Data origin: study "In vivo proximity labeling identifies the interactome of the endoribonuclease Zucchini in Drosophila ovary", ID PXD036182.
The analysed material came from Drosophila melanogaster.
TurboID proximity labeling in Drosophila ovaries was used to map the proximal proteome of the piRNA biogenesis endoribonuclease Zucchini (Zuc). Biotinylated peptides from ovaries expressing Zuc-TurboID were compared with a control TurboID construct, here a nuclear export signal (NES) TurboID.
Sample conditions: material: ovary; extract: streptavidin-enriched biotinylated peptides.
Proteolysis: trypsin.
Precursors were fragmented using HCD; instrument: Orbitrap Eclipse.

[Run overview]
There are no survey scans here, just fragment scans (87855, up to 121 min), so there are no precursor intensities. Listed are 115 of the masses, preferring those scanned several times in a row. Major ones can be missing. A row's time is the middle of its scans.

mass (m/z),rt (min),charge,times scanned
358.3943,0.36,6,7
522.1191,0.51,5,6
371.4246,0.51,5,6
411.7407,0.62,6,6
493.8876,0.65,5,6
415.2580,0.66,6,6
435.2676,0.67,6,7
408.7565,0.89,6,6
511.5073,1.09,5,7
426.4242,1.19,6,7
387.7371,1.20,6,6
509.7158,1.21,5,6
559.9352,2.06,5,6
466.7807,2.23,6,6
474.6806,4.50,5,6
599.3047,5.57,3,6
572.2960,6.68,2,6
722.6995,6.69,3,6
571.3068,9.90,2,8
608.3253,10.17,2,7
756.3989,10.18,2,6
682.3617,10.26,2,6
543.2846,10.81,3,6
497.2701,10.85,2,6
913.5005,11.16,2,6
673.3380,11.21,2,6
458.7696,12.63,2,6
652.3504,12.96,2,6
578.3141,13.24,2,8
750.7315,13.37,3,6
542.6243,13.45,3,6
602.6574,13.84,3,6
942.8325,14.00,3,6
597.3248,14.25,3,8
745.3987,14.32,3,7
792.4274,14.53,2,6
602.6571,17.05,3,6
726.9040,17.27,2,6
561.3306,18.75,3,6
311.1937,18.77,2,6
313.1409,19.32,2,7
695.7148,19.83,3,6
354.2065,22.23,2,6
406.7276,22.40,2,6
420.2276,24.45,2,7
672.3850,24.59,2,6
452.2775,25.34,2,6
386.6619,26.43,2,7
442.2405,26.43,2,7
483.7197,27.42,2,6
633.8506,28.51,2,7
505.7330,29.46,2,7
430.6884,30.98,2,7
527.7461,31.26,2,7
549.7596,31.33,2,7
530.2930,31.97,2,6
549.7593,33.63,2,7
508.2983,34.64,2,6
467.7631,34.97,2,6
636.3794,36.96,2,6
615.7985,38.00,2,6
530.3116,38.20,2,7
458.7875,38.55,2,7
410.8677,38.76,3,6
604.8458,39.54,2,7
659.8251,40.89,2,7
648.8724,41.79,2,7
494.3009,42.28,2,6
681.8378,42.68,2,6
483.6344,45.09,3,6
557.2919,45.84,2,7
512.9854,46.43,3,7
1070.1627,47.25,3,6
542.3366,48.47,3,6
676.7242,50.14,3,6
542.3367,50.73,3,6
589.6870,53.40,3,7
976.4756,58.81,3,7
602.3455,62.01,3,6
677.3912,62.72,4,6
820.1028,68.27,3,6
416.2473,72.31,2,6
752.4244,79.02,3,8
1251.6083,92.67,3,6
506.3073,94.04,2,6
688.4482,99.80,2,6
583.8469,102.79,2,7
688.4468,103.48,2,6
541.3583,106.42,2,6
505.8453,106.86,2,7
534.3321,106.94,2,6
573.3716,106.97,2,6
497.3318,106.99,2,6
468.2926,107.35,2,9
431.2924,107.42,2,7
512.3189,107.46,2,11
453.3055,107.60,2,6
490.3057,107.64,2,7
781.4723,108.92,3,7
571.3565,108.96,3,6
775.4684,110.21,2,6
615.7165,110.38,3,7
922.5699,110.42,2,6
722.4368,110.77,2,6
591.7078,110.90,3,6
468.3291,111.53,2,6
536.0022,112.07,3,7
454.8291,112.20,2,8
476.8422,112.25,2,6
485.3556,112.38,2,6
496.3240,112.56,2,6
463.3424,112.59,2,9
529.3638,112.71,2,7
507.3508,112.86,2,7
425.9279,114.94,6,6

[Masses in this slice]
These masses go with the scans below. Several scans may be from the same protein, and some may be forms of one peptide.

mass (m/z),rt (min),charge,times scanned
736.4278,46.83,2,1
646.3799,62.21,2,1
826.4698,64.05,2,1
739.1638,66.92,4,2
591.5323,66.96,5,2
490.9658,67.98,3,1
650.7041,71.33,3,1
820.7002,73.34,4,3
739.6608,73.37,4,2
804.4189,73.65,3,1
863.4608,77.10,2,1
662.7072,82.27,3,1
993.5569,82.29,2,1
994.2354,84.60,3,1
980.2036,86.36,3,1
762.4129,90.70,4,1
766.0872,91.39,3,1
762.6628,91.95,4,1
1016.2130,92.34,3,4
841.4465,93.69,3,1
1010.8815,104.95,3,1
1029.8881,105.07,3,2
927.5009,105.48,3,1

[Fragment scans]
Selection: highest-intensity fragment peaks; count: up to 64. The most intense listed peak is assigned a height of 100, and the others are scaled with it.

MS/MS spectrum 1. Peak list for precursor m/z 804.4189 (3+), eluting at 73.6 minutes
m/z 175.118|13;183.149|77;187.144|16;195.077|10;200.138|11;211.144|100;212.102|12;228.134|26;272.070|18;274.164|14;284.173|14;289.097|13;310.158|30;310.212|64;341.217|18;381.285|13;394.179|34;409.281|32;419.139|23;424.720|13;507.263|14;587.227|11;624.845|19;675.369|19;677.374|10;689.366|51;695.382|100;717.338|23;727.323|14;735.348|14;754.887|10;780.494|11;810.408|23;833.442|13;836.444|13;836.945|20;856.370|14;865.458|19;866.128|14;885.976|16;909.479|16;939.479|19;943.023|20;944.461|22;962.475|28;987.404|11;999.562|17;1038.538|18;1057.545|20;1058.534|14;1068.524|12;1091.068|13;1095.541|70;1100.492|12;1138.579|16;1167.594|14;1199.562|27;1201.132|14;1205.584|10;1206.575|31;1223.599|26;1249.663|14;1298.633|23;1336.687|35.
Peak identities: y_2 +HK at 284.173, y_6 at 695.382, y_7 +D at 810.408, y_8 +V at 909.479, y_10 +GE at 1095.541, y_11 +Q at 1223.599, y_12 +I at 1336.687, b_2 +QC(+57.02) at 289.097, b_6 at 735.348, b_8 +LN at 962.475, y_6-18 at 677.374, y_11-18 at 1205.584, y_11-17 at 1206.575, b_2-17 at 272.070, b_3-17 at 419.139, b_6-18 at 717.338, b_8-18 at 944.461, b_9-18 at 1057.545, b_9-17 at 1058.534, int(ILN) at 341.217
Likeliest peptide: QC(+57.02)FVSILNIIQGEVDPSQVHK, 0.99
Source protein: Tubulin gamma-2 chain (gammaTub37C, P42271)

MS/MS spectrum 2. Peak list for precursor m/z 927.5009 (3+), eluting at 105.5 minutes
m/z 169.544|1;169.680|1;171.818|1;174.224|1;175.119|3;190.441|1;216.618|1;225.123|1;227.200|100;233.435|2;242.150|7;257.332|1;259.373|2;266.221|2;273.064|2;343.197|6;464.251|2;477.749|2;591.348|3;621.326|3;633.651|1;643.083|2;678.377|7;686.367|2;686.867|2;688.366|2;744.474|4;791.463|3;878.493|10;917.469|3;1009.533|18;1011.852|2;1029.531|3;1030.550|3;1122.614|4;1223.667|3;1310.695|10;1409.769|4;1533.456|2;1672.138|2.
Peak identities: y_1 +R at 175.119, y_5 at 591.348, y_6 +S at 678.377, y_7 +L at 791.463, y_8 +S at 878.493, y_9 +M at 1009.533, y_10 +I at 1122.614, y_11 +T at 1223.667, y_12 +S at 1310.695, y_13 +V at 1409.769, b_2 +IQ at 242.150, b_3 +T at 343.197, b_6 +PTF at 688.366, b_8 +TQ at 917.469, b_9 +I at 1030.550, b_2-17 at 225.123
Likeliest peptide: IQTPTFTQINNLVSTIMSLSTTTLR, 0.99
Source protein: Tubulin gamma-2 chain (gammaTub37C, P42271)

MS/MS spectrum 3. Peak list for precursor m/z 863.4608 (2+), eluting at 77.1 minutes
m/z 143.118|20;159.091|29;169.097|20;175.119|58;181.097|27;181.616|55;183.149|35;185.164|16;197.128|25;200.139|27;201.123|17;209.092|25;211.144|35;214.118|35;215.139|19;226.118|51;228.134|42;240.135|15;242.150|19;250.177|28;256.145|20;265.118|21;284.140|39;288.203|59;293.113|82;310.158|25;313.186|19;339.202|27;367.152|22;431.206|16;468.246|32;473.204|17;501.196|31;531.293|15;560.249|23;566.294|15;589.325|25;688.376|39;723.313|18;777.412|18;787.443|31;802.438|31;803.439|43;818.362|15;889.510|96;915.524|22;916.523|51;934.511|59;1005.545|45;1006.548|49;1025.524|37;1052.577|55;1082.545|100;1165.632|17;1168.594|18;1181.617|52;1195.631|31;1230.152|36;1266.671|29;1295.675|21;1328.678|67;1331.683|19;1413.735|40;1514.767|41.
Peak identities: y_1 +R at 175.119, y_7 at 777.412, y_9 +TF at 1025.524, y_10 +G at 1082.545, y_11 +L at 1195.631, y_12 +A at 1266.671, y_13 +F at 1413.735, b_3 +AAA at 214.118, b_4 +V at 313.186, b_6 +FA at 531.293, b_9 +LGT at 802.438, int(AAV) at 242.150
Likeliest peptide: AAAVFALGTFISSVTDR, 0.99
Source protein: MIP06744p (raptor-RA, C3KKC3)

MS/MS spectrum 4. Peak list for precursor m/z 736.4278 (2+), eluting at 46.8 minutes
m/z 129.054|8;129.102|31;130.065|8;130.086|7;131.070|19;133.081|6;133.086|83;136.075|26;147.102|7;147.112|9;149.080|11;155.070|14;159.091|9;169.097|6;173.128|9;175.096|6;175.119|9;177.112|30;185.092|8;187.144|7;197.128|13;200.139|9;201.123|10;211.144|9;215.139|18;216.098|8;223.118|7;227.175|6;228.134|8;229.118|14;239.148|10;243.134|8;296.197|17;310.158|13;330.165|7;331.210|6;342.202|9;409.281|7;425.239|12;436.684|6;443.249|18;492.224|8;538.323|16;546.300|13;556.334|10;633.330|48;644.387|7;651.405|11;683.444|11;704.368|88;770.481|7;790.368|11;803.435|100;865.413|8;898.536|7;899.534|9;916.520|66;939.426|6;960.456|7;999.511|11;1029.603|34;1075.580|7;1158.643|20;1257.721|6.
Peak identities: y_1 +R at 175.119, y_3 +VG at 331.210, y_5 +SQ at 546.300, y_6 +S at 633.330, y_7 +A at 704.368, y_8 +V at 803.435, y_9 +L at 916.520, y_10 +L at 1029.603, y_11 +E at 1158.643, y_12 +V at 1257.721, b_2 +LT at 215.139, b_4 +VE at 443.249, b_5 +L at 556.334, b_2-18 at 197.128, b_3-18 at 296.197, b_4-18 at 425.239, b_5-18 at 538.323, b_6-18 at 651.405, a_2 at 187.144, int(TV-28) at 173.128, int(QV-28) at 200.139, int(TV) at 201.123, int(SQ) at 216.098, int(LL) at 227.175, int(QV) at 228.134, int(VE) at 229.118, int(EL) at 243.134, int(TVE) at 330.165, int(VEL) at 342.202
Likeliest peptide: LTVELLVASSQVGR, 0.99
Source protein: IGF-II mRNA-binding protein, isoform L (Imp, M9NF14)

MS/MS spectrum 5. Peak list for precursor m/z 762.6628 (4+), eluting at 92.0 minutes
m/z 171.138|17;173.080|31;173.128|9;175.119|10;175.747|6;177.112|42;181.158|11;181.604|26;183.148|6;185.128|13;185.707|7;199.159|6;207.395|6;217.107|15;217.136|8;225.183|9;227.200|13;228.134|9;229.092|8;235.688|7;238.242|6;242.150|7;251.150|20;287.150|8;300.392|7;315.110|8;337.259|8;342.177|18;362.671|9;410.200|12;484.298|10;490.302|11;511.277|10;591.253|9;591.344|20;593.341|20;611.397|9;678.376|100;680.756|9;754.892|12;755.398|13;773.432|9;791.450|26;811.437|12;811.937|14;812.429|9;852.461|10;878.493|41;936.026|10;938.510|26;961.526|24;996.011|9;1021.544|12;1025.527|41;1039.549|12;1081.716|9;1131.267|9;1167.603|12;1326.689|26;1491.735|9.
Peak identities: y_1 +R at 175.119, y_4 +TTL at 490.302, y_5 +T at 591.344, y_6 +S at 678.376, y_8 +SL at 878.493, y_9 +M(+15.99) at 1025.527, y_12 +STI at 1326.689, b_2 +LH at 251.150, b_5 +IQT at 593.341, b_8 +PTF at 938.510, b_9 +T at 1039.549, b_10 +Q at 1167.603, b_13^2 +INN at 754.892, b_14^2 +L at 811.437, y_9-64 at 961.526, b_7-18 at 773.432, b_9-18 at 1021.544, b_9-18^2 at 511.277, b_15-17^2 at 852.461, int(IN) at 228.134, int(NN) at 229.092, int(IQ) at 242.150, int(INN) at 342.177, b_13^2 isotope at 755.398, b_14^2 isotope at 811.937
Likeliest peptide: LHIQTPTFTQINNLVSTIM(+15.99)SLSTTTLR as its M+1 isotope, 0.99
Source protein: Tubulin gamma-2 chain (gammaTub37C, P42271)

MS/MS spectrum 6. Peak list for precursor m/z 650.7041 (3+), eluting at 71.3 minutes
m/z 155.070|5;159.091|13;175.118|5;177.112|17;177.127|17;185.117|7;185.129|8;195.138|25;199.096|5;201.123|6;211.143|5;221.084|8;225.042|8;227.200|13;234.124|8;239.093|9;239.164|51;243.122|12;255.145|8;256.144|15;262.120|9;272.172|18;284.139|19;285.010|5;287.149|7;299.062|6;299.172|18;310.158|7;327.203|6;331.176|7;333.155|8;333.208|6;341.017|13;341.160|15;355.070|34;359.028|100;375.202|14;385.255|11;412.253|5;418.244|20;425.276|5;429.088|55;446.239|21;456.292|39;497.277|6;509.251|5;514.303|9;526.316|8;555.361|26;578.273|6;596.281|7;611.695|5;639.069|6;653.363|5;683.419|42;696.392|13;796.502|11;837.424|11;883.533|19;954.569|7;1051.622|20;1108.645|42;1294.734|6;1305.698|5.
Peak identities: y_1 +R at 175.118, y_2 +P at 272.172, y_3 +L at 385.255, y_4 +A at 456.292, y_5 +V at 555.361, y_6 +Q at 683.419, y_7 +I at 796.502, y_8 +S at 883.533, y_9 +A at 954.569, y_10 +P at 1051.622, y_10^2 at 526.316, y_11 +G at 1108.645, y_12 +W at 1294.734, y_13^2 +P at 696.392, b_2 +LA at 185.129, b_3 +N at 299.172, b_4 +F at 446.239, y_2-17 at 255.145, a_4 at 418.244, int(ANF) at 333.155, int(PWG) at 341.160, int(NFI) at 375.202, int(IQVA) at 412.253, int(PWGPA) at 509.251, int(PWGPAS) at 596.281, imm. W at 159.091
Likeliest peptide: LANFIPWGPASIQVALPR, 0.99
Source protein: Tubulin gamma-2 chain (gammaTub37C, P42271)

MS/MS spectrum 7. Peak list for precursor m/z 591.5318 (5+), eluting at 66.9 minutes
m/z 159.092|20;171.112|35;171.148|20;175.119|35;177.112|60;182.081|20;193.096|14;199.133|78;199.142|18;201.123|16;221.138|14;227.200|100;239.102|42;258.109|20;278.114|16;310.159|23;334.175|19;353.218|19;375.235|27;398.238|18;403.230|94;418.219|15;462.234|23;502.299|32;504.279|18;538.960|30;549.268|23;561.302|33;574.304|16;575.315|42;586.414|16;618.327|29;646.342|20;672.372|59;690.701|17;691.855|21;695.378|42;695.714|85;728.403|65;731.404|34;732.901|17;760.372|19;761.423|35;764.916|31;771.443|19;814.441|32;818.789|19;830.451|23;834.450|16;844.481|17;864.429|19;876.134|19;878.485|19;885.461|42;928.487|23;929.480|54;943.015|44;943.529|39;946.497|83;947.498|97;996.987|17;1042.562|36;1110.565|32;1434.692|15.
Peak identities: y_1 +R at 175.119, y_3 +VE at 403.230, y_4 +V at 502.299, y_13^2 at 764.916, y_15^2 +VK at 878.485, y_16^2 +E at 943.015, y_18^2 +AQ at 1042.562, y_18^3 at 695.378, y_19^3 +V at 728.403, y_20^3 +V at 761.423, b_2 +VA at 171.112, b_6 at 672.372, b_7 +V at 771.443, int(VVAQ) at 398.238, y_18^3 isotope at 695.714
Likeliest peptide: VAKELMVVAQEVKIIRALAC(+57.02)NDVVER, 0.90
Source protein: Ribosomal RNA processing protein 1 homolog (Nnp-1, Q9VJZ7)

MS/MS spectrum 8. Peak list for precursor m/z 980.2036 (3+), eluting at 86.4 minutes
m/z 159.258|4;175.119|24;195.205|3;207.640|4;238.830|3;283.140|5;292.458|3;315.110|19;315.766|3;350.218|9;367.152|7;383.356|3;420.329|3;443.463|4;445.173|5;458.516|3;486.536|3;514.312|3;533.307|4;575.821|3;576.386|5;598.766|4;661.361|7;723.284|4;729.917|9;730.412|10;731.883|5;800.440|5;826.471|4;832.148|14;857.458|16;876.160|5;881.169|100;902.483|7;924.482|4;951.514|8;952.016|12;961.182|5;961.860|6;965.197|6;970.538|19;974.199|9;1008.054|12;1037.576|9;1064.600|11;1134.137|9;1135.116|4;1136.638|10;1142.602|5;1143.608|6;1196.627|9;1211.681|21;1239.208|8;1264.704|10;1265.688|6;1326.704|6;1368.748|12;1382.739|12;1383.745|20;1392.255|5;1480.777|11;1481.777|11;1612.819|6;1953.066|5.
Peak identities: y_1 +R at 175.119, y_5 at 533.307, y_6 +Q at 661.361, y_14^2 at 729.917, y_18^2 at 951.514, y_19^2 +L at 1008.054, y_20^2 +I at 1064.600, y_24^3 at 881.169, b_4 at 445.173, b_8 at 924.482, b_9 +L at 1037.576, b_10 +V at 1136.638, b_11 +Q at 1264.704, b_13 +SE at 1480.777, b_26^2 at 1382.739, y_7-17 at 800.440, y_8-17 at 857.458, y_9-17 at 970.538, y_12-17 at 1211.681, y_21-17^2 at 1134.137, y_23-17^2 at 1239.208, b_13-18^2 at 731.883, precursor-18^3 at 974.199, int(FPLR) at 514.312, y_14^2 isotope at 730.412, y_18^2 isotope at 952.016, b_13 isotope at 1481.777
Likeliest peptide: (-17.03)-QADFPLRILVQSEMVGAIIGRQGSTIR, 0.90
Source protein: IGF-II mRNA-binding protein, isoform L (Imp, M9NF14)

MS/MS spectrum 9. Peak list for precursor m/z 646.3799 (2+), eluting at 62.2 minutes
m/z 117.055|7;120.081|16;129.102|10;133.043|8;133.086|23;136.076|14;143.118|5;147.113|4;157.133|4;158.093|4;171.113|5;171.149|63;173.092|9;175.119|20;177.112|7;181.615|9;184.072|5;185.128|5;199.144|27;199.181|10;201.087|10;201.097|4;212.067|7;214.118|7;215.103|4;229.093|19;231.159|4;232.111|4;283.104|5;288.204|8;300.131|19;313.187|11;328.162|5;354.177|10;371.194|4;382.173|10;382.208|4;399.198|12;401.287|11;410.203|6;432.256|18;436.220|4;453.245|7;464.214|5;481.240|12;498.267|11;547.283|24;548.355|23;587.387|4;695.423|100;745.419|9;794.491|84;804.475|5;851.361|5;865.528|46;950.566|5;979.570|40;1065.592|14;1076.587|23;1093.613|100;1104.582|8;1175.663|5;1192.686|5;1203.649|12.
Peak identities: y_1 +R at 175.119, y_2 +I at 288.204, y_3 +L at 401.287, y_4 +F at 548.355, y_5 +F at 695.423, y_6 +V at 794.491, y_7 +A at 865.528, y_8 +N at 979.570, y_9 +N at 1093.613, y_10 +V at 1192.686, b_2 +VV at 199.144, b_3 +N at 313.187, b_5 +NA at 498.267, y_1-17 at 158.093, y_9-17 at 1076.587, y_10-17 at 1175.663, b_4-17 at 410.203, b_5-17 at 481.240, a_2 at 171.149, int(AV-28) at 143.118, int(AV) at 171.113, int(NN-28) at 201.097, int(VN) at 214.118, int(NN) at 229.093, int(NNA) at 300.131, int(VNN) at 328.162, int(VNNA) at 399.198, imm. F at 120.081
Likeliest peptide: VVNNAVFFLIR, 0.99
Source protein: Translocating chain-associated membrane protein (TRAM, Q9U1L3)

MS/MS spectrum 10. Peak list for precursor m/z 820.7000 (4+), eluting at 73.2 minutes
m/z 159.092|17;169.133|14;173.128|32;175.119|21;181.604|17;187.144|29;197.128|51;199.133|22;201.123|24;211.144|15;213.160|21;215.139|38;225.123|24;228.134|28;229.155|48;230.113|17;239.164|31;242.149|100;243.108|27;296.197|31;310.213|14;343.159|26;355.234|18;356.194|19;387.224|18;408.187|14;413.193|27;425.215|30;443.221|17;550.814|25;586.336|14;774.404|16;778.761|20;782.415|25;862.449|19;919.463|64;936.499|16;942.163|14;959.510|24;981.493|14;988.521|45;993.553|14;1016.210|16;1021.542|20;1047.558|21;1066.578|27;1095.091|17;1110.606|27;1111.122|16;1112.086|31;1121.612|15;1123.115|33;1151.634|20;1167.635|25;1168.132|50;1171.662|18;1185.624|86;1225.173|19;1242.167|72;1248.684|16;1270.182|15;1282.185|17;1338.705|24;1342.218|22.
Peak identities: y_1 +R at 175.119, y_7 at 862.449, y_8 +G at 919.463, y_9 +K at 1047.558, y_17^2 at 993.553, y_19^2 +SF at 1110.606, y_20^2 +N at 1167.635, y_20^3 at 778.761, y_23^2 +NDI at 1338.705, y_25^3 +SI at 959.510, y_26^3 +S at 988.521, y_27^3 +V at 1021.542, b_2 +IT at 215.139, b_2-18 at 197.128, b_3-18 at 296.197, a_2 at 187.144, int(IND) at 343.159, int(VSSI) at 387.224, y_20^2 isotope at 1168.132
Likeliest peptide: ITVSSINDINSFNLERIITVKGLIENMSR as its M+3 isotope, 0.90
Source protein: IGF-II mRNA-binding protein, isoform L (Imp, M9NF14)

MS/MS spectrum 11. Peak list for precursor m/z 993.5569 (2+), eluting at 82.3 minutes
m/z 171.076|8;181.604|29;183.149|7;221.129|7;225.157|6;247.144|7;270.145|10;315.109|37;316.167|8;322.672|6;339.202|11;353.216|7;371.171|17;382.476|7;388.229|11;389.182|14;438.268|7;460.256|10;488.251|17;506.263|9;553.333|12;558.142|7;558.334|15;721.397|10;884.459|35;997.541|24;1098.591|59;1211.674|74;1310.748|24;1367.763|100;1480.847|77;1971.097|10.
Peak identities: y_4 at 388.229, y_6 +GI at 558.334, y_7 +Y at 721.397, y_8 +Y at 884.459, y_9 +L at 997.541, y_10 +T at 1098.591, y_11 +L at 1211.674, y_12 +V at 1310.748, y_13 +G at 1367.763, y_14 +I at 1480.847, b_5 at 506.263, b_4-18 at 389.182, b_5-18 at 488.251
Likeliest peptide: FATSVIGVLTLYYGIGGVR, 0.99
Source protein: Translocating chain-associated membrane protein (TRAM, Q9U1L3)

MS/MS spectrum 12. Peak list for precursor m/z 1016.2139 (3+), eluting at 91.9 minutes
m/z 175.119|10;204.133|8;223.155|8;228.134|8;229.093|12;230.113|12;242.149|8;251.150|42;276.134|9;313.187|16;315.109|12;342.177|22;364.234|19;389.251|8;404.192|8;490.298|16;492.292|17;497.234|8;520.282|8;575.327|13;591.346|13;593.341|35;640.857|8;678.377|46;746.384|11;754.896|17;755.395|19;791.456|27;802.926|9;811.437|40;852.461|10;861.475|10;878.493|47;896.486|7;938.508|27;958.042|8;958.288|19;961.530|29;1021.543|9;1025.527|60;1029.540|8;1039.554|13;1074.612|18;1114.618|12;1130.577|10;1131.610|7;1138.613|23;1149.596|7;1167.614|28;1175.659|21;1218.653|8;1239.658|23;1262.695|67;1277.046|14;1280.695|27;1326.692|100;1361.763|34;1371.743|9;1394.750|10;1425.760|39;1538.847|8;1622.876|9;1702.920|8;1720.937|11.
Compared with scan 2, the neutral mass is about 266.14 Da heavier. Shared peaks include that scan's y_1, y_5, y_6 and y_8.
Peak identities: y_1 +R at 175.119, y_3 +TL at 389.251, y_4 +T at 490.298, y_5 +T at 591.346, y_6 +S at 678.377, y_8 +SL at 878.493, y_9 +M(+15.99) at 1025.527, y_10 +I at 1138.613, y_11 +T at 1239.658, y_12 +S at 1326.692, y_13 +V at 1425.760, y_14 +L at 1538.847, b_2 +LH at 251.150, b_3 +I at 364.234, b_4 +Q at 492.292, b_5 +T at 593.341, b_8 +PTF at 938.508, b_9 +T at 1039.554, b_9^2 at 520.282, b_10 +Q at 1167.614, b_11 +I at 1280.695, b_11^2 at 640.857, b_12 +N at 1394.750, b_13^2 +N at 754.896, b_14^2 +L at 811.437, b_15 +V at 1720.937, y_8-17 at 861.475, y_9-64 at 961.530, y_10-64 at 1074.612, y_11-64 at 1175.659, y_13-64 at 1361.763, y_22-18^2 at 1218.653, b_5-18 at 575.327, b_9-18 at 1021.543, b_10-18 at 1149.596, b_11-18 at 1262.695, b_13-17^2 at 746.384, b_14-17^2 at 802.926, b_15-18 at 1702.920, b_15-17^2 at 852.461, a_2 at 223.155, int(IN) at 228.134, int(NN) at 229.093, int(QT) at 230.113, int(IQ) at 242.149, int(INN) at 342.177, b_13^2 isotope at 755.395
Likeliest peptide: LHIQTPTFTQINNLVSTIM(+15.99)SLSTTTLR, 0.99
Source protein: Tubulin gamma-2 chain (gammaTub37C, P42271)

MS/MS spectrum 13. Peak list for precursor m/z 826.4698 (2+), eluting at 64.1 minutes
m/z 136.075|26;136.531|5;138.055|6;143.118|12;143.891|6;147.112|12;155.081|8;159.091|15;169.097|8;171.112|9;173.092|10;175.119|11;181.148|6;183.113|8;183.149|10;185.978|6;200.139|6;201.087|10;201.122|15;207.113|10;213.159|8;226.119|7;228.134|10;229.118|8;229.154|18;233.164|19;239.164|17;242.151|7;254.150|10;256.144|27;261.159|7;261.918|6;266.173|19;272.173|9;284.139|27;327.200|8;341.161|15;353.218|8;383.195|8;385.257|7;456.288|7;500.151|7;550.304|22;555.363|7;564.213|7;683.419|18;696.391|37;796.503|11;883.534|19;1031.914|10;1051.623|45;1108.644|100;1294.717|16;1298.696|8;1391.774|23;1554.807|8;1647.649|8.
Relative to scan 6, this peptide measures about 298.17 Da lighter. The peaks in common include scan 6's y_5, y_6, y_7, y_8, y_10, y_11, y_12 and y_13^2.
Peak identities: y_1 +R at 175.119, y_2 +P at 272.173, y_3 +L at 385.257, y_4 +A at 456.288, y_5 +V at 555.363, y_6 +Q at 683.419, y_7 +I at 796.503, y_8 +S at 883.534, y_10 +PA at 1051.623, y_11 +G at 1108.644, y_12 +W at 1294.717, y_13 +P at 1391.774, y_13^2 at 696.391, b_2 +FI at 261.159, a_2 at 233.164, int(VA-28) at 143.118, int(GP) at 155.081, int(PA) at 169.097, int(VA) at 171.112, int(SI-18) at 183.113, int(QV-28) at 200.139, int(SI) at 201.122, int(GPA) at 226.119, int(QV) at 228.134, int(IQ) at 242.151, int(PW-28) at 256.144, int(PW) at 284.139, int(PWG) at 341.161, imm. W at 159.091
Likeliest peptide: FIPWGPASIQVALPR, 0.99
Source protein: Tubulin gamma-2 chain (gammaTub37C, P42271)

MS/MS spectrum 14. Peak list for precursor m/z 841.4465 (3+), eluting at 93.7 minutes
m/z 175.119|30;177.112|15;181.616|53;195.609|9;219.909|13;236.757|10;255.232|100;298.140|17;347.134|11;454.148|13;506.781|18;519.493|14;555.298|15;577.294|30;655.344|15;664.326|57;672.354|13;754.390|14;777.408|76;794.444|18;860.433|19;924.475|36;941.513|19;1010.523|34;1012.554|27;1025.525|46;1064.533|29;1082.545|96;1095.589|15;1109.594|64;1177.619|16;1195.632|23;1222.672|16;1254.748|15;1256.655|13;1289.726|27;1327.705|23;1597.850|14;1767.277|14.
Relative to scan 3, the neutral mass is about 796.41 Da heavier. The peaks in common include scan 3's y_1, y_7, y_9, y_10 and y_11. Shifted by that mass: that scan's b_3 to 1010.523 (b_10 here), b_4 to 1109.594 (b_11 here), b_6 to 1327.705 (b_13 here).
Peak identities: y_1 +R at 175.119, y_5 at 577.294, y_6 +S at 664.326, y_7 +I at 777.408, y_8 +F at 924.475, y_9 +T at 1025.525, y_10 +G at 1082.545, y_11 +L at 1195.632, y_18^2 at 941.513, b_10 at 1010.523, b_11 +V at 1109.594, b_11^2 at 555.298, b_12 +F at 1256.655, b_13 +A at 1327.705, y_10-18 at 1064.533, y_11-18 at 1177.619, y_21-17^2 at 1095.589, b_3-18 at 298.140, b_13-18^2 at 655.344
Likeliest peptide: DSIPEVRAAAVFALGTFISSVTDR, 0.99
Source protein: MIP06744p (raptor-RA, C3KKC3)

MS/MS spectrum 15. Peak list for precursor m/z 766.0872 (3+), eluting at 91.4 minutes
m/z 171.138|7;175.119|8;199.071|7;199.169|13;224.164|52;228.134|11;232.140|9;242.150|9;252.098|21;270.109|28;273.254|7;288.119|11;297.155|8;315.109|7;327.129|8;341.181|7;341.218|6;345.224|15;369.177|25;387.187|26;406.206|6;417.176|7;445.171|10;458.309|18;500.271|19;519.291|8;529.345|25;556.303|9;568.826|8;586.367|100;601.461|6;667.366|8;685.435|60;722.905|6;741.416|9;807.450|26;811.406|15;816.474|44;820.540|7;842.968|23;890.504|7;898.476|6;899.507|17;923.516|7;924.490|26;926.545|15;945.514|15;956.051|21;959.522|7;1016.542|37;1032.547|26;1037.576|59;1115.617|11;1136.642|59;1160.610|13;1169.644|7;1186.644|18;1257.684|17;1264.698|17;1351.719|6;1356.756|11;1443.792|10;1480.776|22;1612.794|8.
Compared with scan 8, this peptide measures about 642.35 Da lighter. The peaks in common include that scan's b_4, b_8, b_9, b_10, b_11, b_13 and y_1.
Peak identities: y_1 +R at 175.119, y_2 +G at 232.140, y_3 +I at 345.224, y_4 +I at 458.309, y_5 +A at 529.345, y_6 +G at 586.367, y_7 +V at 685.435, y_8 +M at 816.474, y_9 +E at 945.514, y_10 +S at 1032.547, y_11 +Q at 1160.610, y_17^2 at 926.545, b_4 at 445.171, b_7 +PLR at 811.406, b_7^2 at 406.206, b_8 +I at 924.490, b_9 +L at 1037.576, b_9^2 at 519.291, b_10 +V at 1136.642, b_10^2 at 568.826, b_11 +Q at 1264.698, b_12 +S at 1351.719, b_13 +E at 1480.776, b_12-18^2 at 667.366, a_3 at 270.109, a_4 at 417.176, int(VQ) at 228.134, int(GAI) at 242.150, int(LVQ) at 341.218
Likeliest peptide: (-17.03)-QADFPLRILVQSEMVGAIIGR, 0.99
Source protein: IGF-II mRNA-binding protein, isoform L (Imp, M9NF14)

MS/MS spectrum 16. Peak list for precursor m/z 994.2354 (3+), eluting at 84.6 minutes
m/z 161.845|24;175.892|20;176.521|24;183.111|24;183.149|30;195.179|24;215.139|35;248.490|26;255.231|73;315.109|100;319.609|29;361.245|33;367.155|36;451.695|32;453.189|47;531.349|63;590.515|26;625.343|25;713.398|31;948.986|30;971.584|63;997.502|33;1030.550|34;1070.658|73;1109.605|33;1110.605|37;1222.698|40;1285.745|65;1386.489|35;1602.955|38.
Peak identities: y_3 +TLK at 361.245, y_5 +GL at 531.349, y_9 at 971.584, y_10 +V at 1070.658, y_12 +SQ at 1285.745, b_9 at 1109.605, b_10 +L at 1222.698, a_2 at 215.139, b_9 isotope at 1110.605
Likeliest peptide: ELPQLQRMLLSATLTSQVQQLAGLTLK, 0.90
Source protein: Probable ATP-dependent RNA helicase CG8611 (CG8611, Q86B47)

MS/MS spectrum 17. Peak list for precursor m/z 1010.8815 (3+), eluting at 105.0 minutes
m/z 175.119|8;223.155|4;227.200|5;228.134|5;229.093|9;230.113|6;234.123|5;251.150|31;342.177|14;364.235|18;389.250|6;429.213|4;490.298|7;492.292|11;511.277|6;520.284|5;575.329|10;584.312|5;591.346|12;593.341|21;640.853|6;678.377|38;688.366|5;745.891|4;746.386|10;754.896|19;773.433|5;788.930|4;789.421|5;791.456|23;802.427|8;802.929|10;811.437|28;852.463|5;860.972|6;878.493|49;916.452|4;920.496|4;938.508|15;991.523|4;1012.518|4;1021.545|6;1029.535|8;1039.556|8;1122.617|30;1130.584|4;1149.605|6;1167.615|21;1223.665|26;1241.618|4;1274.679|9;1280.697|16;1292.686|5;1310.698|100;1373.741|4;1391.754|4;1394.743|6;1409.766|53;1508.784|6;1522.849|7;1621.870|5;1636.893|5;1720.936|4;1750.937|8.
Compared with scan 12, the neutral mass is about 16.00 Da lighter. The peaks in common include scan 12's b_14^2, b_15, y_1, y_3, y_4, y_5, y_6 and y_8. Shifted by that mass: scan 12's y_10 to 1122.617, y_11 to 1223.665, y_12 to 1310.698, y_13 to 1409.766, y_14 to 1522.849.
Peak identities: y_1 +R at 175.119, y_3 +TL at 389.250, y_4 +T at 490.298, y_5 +T at 591.346, y_6 +S at 678.377, y_8 +SL at 878.493, y_10 +IM at 1122.617, y_11 +T at 1223.665, y_12 +S at 1310.698, y_13 +V at 1409.766, y_14 +L at 1522.849, y_15 +N at 1636.893, y_16 +N at 1750.937, b_2 +LH at 251.150, b_3 +I at 364.235, b_4 +Q at 492.292, b_5 +T at 593.341, b_8 +PTF at 938.508, b_9 +T at 1039.556, b_9^2 at 520.284, b_10 +Q at 1167.615, b_10^2 at 584.312, b_11 +I at 1280.697, b_11^2 at 640.853, b_12 +N at 1394.743, b_13 +N at 1508.784, b_13^2 at 754.896, b_14 +L at 1621.870, b_14^2 at 811.437, b_15 +V at 1720.936, b_15^2 at 860.972, y_9-18 at 991.523, y_12-18 at 1292.686, y_13-18 at 1391.754, b_5-18 at 575.329, b_7-18 at 773.433, b_8-18 at 920.496, b_9-18 at 1021.545, b_9-18^2 at 511.277, b_10-18 at 1149.605, b_13-18^2 at 745.891, b_13-17^2 at 746.386, b_14-18^2 at 802.427, b_14-17^2 at 802.929, b_15-17^2 at 852.463, a_2 at 223.155, int(IN) at 228.134, int(NN) at 229.093, int(QT) at 230.113, int(INN) at 342.177, int(PTFTQI) at 688.366
Likeliest peptide: LHIQTPTFTQINNLVSTIMSLSTTTLR, 0.99
Source protein: Tubulin gamma-2 chain (gammaTub37C, P42271)

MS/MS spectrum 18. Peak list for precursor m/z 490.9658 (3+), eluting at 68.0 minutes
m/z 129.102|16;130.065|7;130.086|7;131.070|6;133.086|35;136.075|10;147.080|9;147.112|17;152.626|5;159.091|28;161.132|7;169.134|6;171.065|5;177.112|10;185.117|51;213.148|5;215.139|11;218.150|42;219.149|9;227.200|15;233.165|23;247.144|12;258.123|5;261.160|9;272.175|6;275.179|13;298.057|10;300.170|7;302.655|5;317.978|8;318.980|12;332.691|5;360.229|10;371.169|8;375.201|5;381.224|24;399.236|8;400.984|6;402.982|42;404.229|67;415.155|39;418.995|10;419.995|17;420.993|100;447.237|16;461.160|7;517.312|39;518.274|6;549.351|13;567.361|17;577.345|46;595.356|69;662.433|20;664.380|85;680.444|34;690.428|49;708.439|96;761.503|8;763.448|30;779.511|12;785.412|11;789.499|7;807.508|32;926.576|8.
Peak identities: y_1 +K at 147.112, y_2 +A at 218.150, y_3 +W at 404.229, y_4 +I at 517.312, y_5 +F at 664.380, y_5^2 at 332.691, y_6 +V at 763.448, b_3 +ELR at 399.236, b_5 +PV at 595.356, b_6 +L at 708.439, b_7 +V at 807.508, y_1-18 at 129.102, y_1-17 at 130.086, b_3-18 at 381.224, b_5-18 at 577.345, b_6-18 at 690.428, b_7-18 at 789.499, a_2 at 215.139, a_5 at 567.361, a_6 at 680.444, a_7 at 779.511, int(VF-28) at 219.149, int(FI-28) at 233.165, int(VF) at 247.144, int(WA) at 258.123, int(FI) at 261.160, int(IW-28) at 272.175, int(IW) at 300.170, int(LVF) at 360.229, int(FIW) at 447.237, int(FIWA) at 518.274, imm. W at 159.091
Likeliest peptide: ELRPVLVFIWAK, 0.99
Source protein: MIP06744p (raptor-RA, C3KKC3)

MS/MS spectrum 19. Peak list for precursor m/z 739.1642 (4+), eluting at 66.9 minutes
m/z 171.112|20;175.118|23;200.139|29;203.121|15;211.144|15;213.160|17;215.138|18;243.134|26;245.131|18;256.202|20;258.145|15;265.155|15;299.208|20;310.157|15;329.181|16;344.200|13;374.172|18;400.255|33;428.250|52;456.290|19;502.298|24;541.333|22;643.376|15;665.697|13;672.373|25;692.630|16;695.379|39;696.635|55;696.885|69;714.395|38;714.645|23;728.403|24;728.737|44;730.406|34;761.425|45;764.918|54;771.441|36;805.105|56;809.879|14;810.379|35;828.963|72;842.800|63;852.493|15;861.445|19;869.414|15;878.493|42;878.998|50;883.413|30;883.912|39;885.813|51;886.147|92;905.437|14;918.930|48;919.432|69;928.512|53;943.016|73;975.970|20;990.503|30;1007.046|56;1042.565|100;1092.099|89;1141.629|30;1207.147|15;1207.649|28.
The same neutral mass as scan 7, at another charge and at about the same time. Shared peaks include that scan's y_4, y_13^2, y_15^2, y_16^2, y_18^2, y_18^3, y_19^3 and y_20^3.
Peak identities: y_1 +R at 175.118, y_4 +VVE at 502.298, y_13^2 at 764.918, y_14^2 +K at 828.963, y_15^2 +V at 878.493, y_16^2 +E at 943.016, y_17^2 +Q at 1007.046, y_18^2 +A at 1042.565, y_18^3 at 695.379, y_19^2 +V at 1092.099, y_19^3 at 728.403, y_20^2 +V at 1141.629, y_20^3 at 761.425, y_21^2 +M at 1207.147, y_21^3 at 805.105, y_22^3 +L at 842.800, y_23^3 +E at 885.813, y_24^3 +K at 928.512, y_24^4 at 696.635, y_25^4 +A at 714.395, b_2 +VA at 171.112, b_3 +K at 299.208, b_4 +E at 428.250, b_5 +L at 541.333, b_6 +M at 672.373, b_7 +V at 771.441, b_8-18 at 852.493, int(AK) at 200.139, int(EL-28) at 215.138, int(EL) at 243.134, int(LM) at 245.131, int(KE) at 258.145, int(AKE) at 329.181, int(LMV) at 344.200, int(ELM) at 374.172, y_24^4 isotope at 696.885, y_25^4 isotope at 714.645, y_19^3 isotope at 728.737, y_15^2 isotope at 878.998, y_23^3 isotope at 886.147, y_21^2 isotope at 1207.649
Likeliest peptide: VAKELMVVAQEVKIIRALAC(+57.02)NDVVER, 0.99
Source protein: Ribosomal RNA processing protein 1 homolog (Nnp-1, Q9VJZ7)
Probable co-eluting peptide: VISQQSLERSYHIFYQIMSGSVPGVK (4+), giving b_2 at 213.160, y_4 at 400.255, y_7 at 643.376, y_8 at 730.406, y_9 at 861.445

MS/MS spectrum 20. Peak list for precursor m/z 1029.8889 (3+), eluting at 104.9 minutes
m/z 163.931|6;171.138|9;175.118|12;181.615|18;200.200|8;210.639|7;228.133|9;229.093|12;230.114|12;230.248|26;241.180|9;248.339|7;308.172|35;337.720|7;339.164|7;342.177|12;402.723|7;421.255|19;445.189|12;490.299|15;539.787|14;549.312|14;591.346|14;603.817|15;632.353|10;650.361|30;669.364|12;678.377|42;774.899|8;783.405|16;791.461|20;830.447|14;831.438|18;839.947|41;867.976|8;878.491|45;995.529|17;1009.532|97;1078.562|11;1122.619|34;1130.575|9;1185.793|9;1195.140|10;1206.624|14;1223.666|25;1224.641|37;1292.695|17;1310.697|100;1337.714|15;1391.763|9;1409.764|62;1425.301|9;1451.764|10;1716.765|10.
Compared with scan 17, the neutral mass is about 57.02 Da heavier. Shared peaks include scan 17's y_4, y_5, y_6, y_8, y_10, y_11, y_12 and y_13. Shifted by that mass: scan 17's b_2 to 308.172, b_3 to 421.255, b_4 to 549.312, b_5 to 650.361, b_8 to 995.529.
Peak identities: y_1 +R at 175.118, y_4 +TTL at 490.299, y_5 +T at 591.346, y_6 +S at 678.377, y_7 +L at 791.461, y_8 +S at 878.491, y_9 +M at 1009.532, y_10 +I at 1122.619, y_11 +T at 1223.666, y_12 +S at 1310.697, y_13 +V at 1409.764, b_2 +(+57.02)-LH at 308.172, b_3 +I at 421.255, b_4 +Q at 549.312, b_5 +T at 650.361, b_8 +PTF at 995.529, b_10 +TQ at 1224.641, b_11 +I at 1337.714, b_11^2 at 669.364, b_12 +N at 1451.764, b_13^2 +N at 783.405, b_14^2 +L at 839.947, y_12-18 at 1292.695, y_13-18 at 1391.763, b_5-18 at 632.353, b_7-18 at 830.447, b_7-17 at 831.438, b_9-18 at 1078.562, b_9-18^2 at 539.787, b_10-18 at 1206.624, b_10-18^2 at 603.817, b_13-17^2 at 774.899, int(IN) at 228.133, int(NN) at 229.093, int(QT) at 230.114, int(INN) at 342.177
Likeliest peptide: (+57.02)-LHIQTPTFTQINNLVSTIMSLSTTTLR, 0.60; else LH(+57.02)IQTPTFTQINNLVSTIMSLSTTTLR, 0.15
The doubt is over which residue is modified.
Source protein: Tubulin gamma-2 chain (gammaTub37C, P42271), if the peptide is right

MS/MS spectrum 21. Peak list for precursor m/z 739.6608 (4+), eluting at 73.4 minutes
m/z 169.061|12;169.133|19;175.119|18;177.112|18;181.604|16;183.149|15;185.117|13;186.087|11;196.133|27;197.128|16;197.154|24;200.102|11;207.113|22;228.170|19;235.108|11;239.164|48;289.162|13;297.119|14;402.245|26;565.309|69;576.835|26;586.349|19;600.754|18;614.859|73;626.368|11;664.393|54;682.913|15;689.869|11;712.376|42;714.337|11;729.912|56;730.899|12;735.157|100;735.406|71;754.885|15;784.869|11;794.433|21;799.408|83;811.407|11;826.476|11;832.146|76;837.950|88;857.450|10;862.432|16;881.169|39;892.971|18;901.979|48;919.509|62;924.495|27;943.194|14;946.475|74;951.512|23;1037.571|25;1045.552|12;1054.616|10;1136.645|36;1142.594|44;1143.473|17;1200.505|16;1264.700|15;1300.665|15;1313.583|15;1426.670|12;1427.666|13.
Relative to scan 8, this peptide measures about 17.03 Da heavier. The peaks in common include that scan's y_1, y_14^2, y_18^2 and y_24^3.
Peak identities: y_1 +R at 175.119, y_11^2 at 586.349, y_12^2 +G at 614.859, y_13^2 +V at 664.393, y_14^2 +M at 729.912, y_15^2 +E at 794.433, y_16^2 +S at 837.950, y_17^2 +Q at 901.979, y_18^2 +V at 951.512, y_23^3 at 832.146, y_24^3 +F at 881.169, y_25^3 +D at 919.509, y_26^3 +A at 943.194, b_2 +QA at 200.102, b_16^2 at 892.971, y_8-17 at 857.450, b_3-18 at 297.119, b_7-17 at 811.407, b_8-17 at 924.495, b_9-17 at 1037.571, b_10-17 at 1136.645, b_11-17 at 1264.700, precursor-18^4 at 735.157, precursor-17^4 at 735.406, int(QG) at 186.087
Likeliest peptide: QADFPLRILVQSEMVGAIIGRQGSTIR, 0.99
Source protein: IGF-II mRNA-binding protein, isoform L (Imp, M9NF14)

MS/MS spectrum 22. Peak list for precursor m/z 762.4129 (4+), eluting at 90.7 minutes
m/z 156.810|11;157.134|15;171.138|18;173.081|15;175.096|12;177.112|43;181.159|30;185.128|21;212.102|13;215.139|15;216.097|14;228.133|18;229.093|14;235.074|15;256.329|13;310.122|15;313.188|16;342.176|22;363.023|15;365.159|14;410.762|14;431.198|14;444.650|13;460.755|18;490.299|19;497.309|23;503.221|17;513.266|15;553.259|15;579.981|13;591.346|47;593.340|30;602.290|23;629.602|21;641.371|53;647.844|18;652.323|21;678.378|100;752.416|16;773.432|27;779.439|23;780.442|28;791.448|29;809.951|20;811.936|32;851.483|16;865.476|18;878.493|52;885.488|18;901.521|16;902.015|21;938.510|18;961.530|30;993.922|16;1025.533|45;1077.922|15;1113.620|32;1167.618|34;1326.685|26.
The same neutral mass as scan 12, in a different charge state. Recurring here: that scan's b_8, b_10, y_4, y_5, y_6, y_8, y_9 and y_12.
Peak identities: y_4 at 490.299, y_5 +T at 591.346, y_6 +S at 678.378, y_8 +SL at 878.493, y_9 +M(+15.99) at 1025.533, y_9^2 at 513.266, y_12 +STI at 1326.685, b_5 at 593.340, b_7 +PT at 791.448, b_8 +F at 938.510, b_10 +TQ at 1167.618, y_9-64 at 961.530, b_7-18 at 773.432, b_8-18^2 at 460.755, int(INN) at 342.176
Likeliest peptide: LHIQTPTFTQINNLVSTIM(+15.99)SLSTTTLR, 0.90
Source protein: Tubulin gamma-2 chain (gammaTub37C, P42271)

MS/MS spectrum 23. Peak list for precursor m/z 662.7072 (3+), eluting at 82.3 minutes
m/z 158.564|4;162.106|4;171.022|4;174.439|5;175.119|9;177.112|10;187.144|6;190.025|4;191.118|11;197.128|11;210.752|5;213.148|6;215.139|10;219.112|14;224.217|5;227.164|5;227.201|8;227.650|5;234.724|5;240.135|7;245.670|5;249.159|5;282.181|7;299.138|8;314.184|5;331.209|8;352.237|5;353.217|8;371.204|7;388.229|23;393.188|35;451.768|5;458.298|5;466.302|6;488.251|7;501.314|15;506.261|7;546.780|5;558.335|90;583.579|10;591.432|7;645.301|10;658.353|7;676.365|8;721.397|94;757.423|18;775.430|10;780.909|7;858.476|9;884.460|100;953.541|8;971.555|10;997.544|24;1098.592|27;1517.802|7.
The same neutral mass as scan 11, at another charge and at about the same time. Shared peaks include scan 11's b_5, y_4, y_6, y_7, y_8, y_9 and y_10.
Peak identities: y_1 +R at 175.119, y_3 +GV at 331.209, y_4 +G at 388.229, y_5 +I at 501.314, y_6 +G at 558.335, y_7 +Y at 721.397, y_8 +Y at 884.460, y_9 +L at 997.544, y_10 +T at 1098.592, b_2 +FA at 219.112, b_5 +TSV at 506.261, b_7 +IG at 676.365, b_8 +V at 775.430, y_3-17 at 314.184, y_4-17 at 371.204, b_5-18 at 488.251, b_7-18 at 658.353, b_8-18 at 757.423, b_10-18 at 971.555, a_2 at 191.118, int(LT-28) at 187.144, int(LT-18) at 197.128, int(LT) at 215.139
Likeliest peptide: FATSVIGVLTLYYGIGGVR, 0.99
Source protein: Translocating chain-associated membrane protein (TRAM, Q9U1L3)

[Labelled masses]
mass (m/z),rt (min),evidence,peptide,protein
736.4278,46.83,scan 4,LTVELLVASSQVGR,Imp
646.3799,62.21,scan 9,VVNNAVFFLIR,TRAM
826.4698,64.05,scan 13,FIPWGPASIQVALPR,gammaTub37C
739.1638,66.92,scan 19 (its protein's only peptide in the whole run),VAKELMVVAQEVKIIRALAC(+57.02)NDVVER,Nnp-1 (rests on one peptide)
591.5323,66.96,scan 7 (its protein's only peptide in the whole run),VAKELMVVAQEVKIIRALAC(+57.02)NDVVER,Nnp-1 (rests on one peptide)
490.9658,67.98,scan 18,ELRPVLVFIWAK,raptor-RA
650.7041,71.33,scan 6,LANFIPWGPASIQVALPR,gammaTub37C
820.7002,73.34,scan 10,ITVSSINDINSFNLERIITVKGLIENMSR as its M+3 isotope,Imp
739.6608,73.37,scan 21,QADFPLRILVQSEMVGAIIGRQGSTIR,Imp
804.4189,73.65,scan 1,QC(+57.02)FVSILNIIQGEVDPSQVHK,gammaTub37C
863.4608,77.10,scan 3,AAAVFALGTFISSVTDR,raptor-RA
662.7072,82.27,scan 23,FATSVIGVLTLYYGIGGVR,TRAM
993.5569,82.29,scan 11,FATSVIGVLTLYYGIGGVR,TRAM
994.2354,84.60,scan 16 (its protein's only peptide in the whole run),ELPQLQRMLLSATLTSQVQQLAGLTLK,CG8611 (rests on one peptide)
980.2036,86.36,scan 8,(-17.03)-QADFPLRILVQSEMVGAIIGRQGSTIR,Imp
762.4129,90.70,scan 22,LHIQTPTFTQINNLVSTIM(+15.99)SLSTTTLR,gammaTub37C
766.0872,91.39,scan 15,(-17.03)-QADFPLRILVQSEMVGAIIGR,Imp
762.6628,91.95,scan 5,LHIQTPTFTQINNLVSTIM(+15.99)SLSTTTLR as its M+1 isotope,gammaTub37C
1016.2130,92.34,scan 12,LHIQTPTFTQINNLVSTIM(+15.99)SLSTTTLR,gammaTub37C
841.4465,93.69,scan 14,DSIPEVRAAAVFALGTFISSVTDR,raptor-RA
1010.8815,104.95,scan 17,LHIQTPTFTQINNLVSTIMSLSTTTLR,gammaTub37C
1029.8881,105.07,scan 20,(+57.02)-LHIQTPTFTQINNLVSTIMSLSTTTLR (uncertain),"gammaTub37C, if the peptide is right"
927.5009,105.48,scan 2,IQTPTFTQINNLVSTIMSLSTTTLR,gammaTub37C

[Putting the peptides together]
- Scans 1, 2, 5, 6, 12, 13, 17 and 22: 5 peptides of Tubulin gamma-2 chain (gammaTub37C, P42271). These scans cover residues 218-244, 316-336 and 346-363 of its 457 residues. Scan 20 may belong here too.
- Scans 3, 14 and 18: 3 peptides of MIP06744p (raptor-RA, C3KKC3). These scans cover residues 665-676 and 787-810 of its 1621 residues.
- Scans 4, 8, 10, 15 and 21: 4 peptides of IGF-II mRNA-binding protein, isoform L (Imp, M9NF14). These scans cover residues 140-166, 263-291 and 454-467 of its 638 residues.
- Scans 9, 11 and 23: 2 peptides of Translocating chain-associated membrane protein (TRAM, Q9U1L3). These scans cover residues 260-289 of its 368 residues.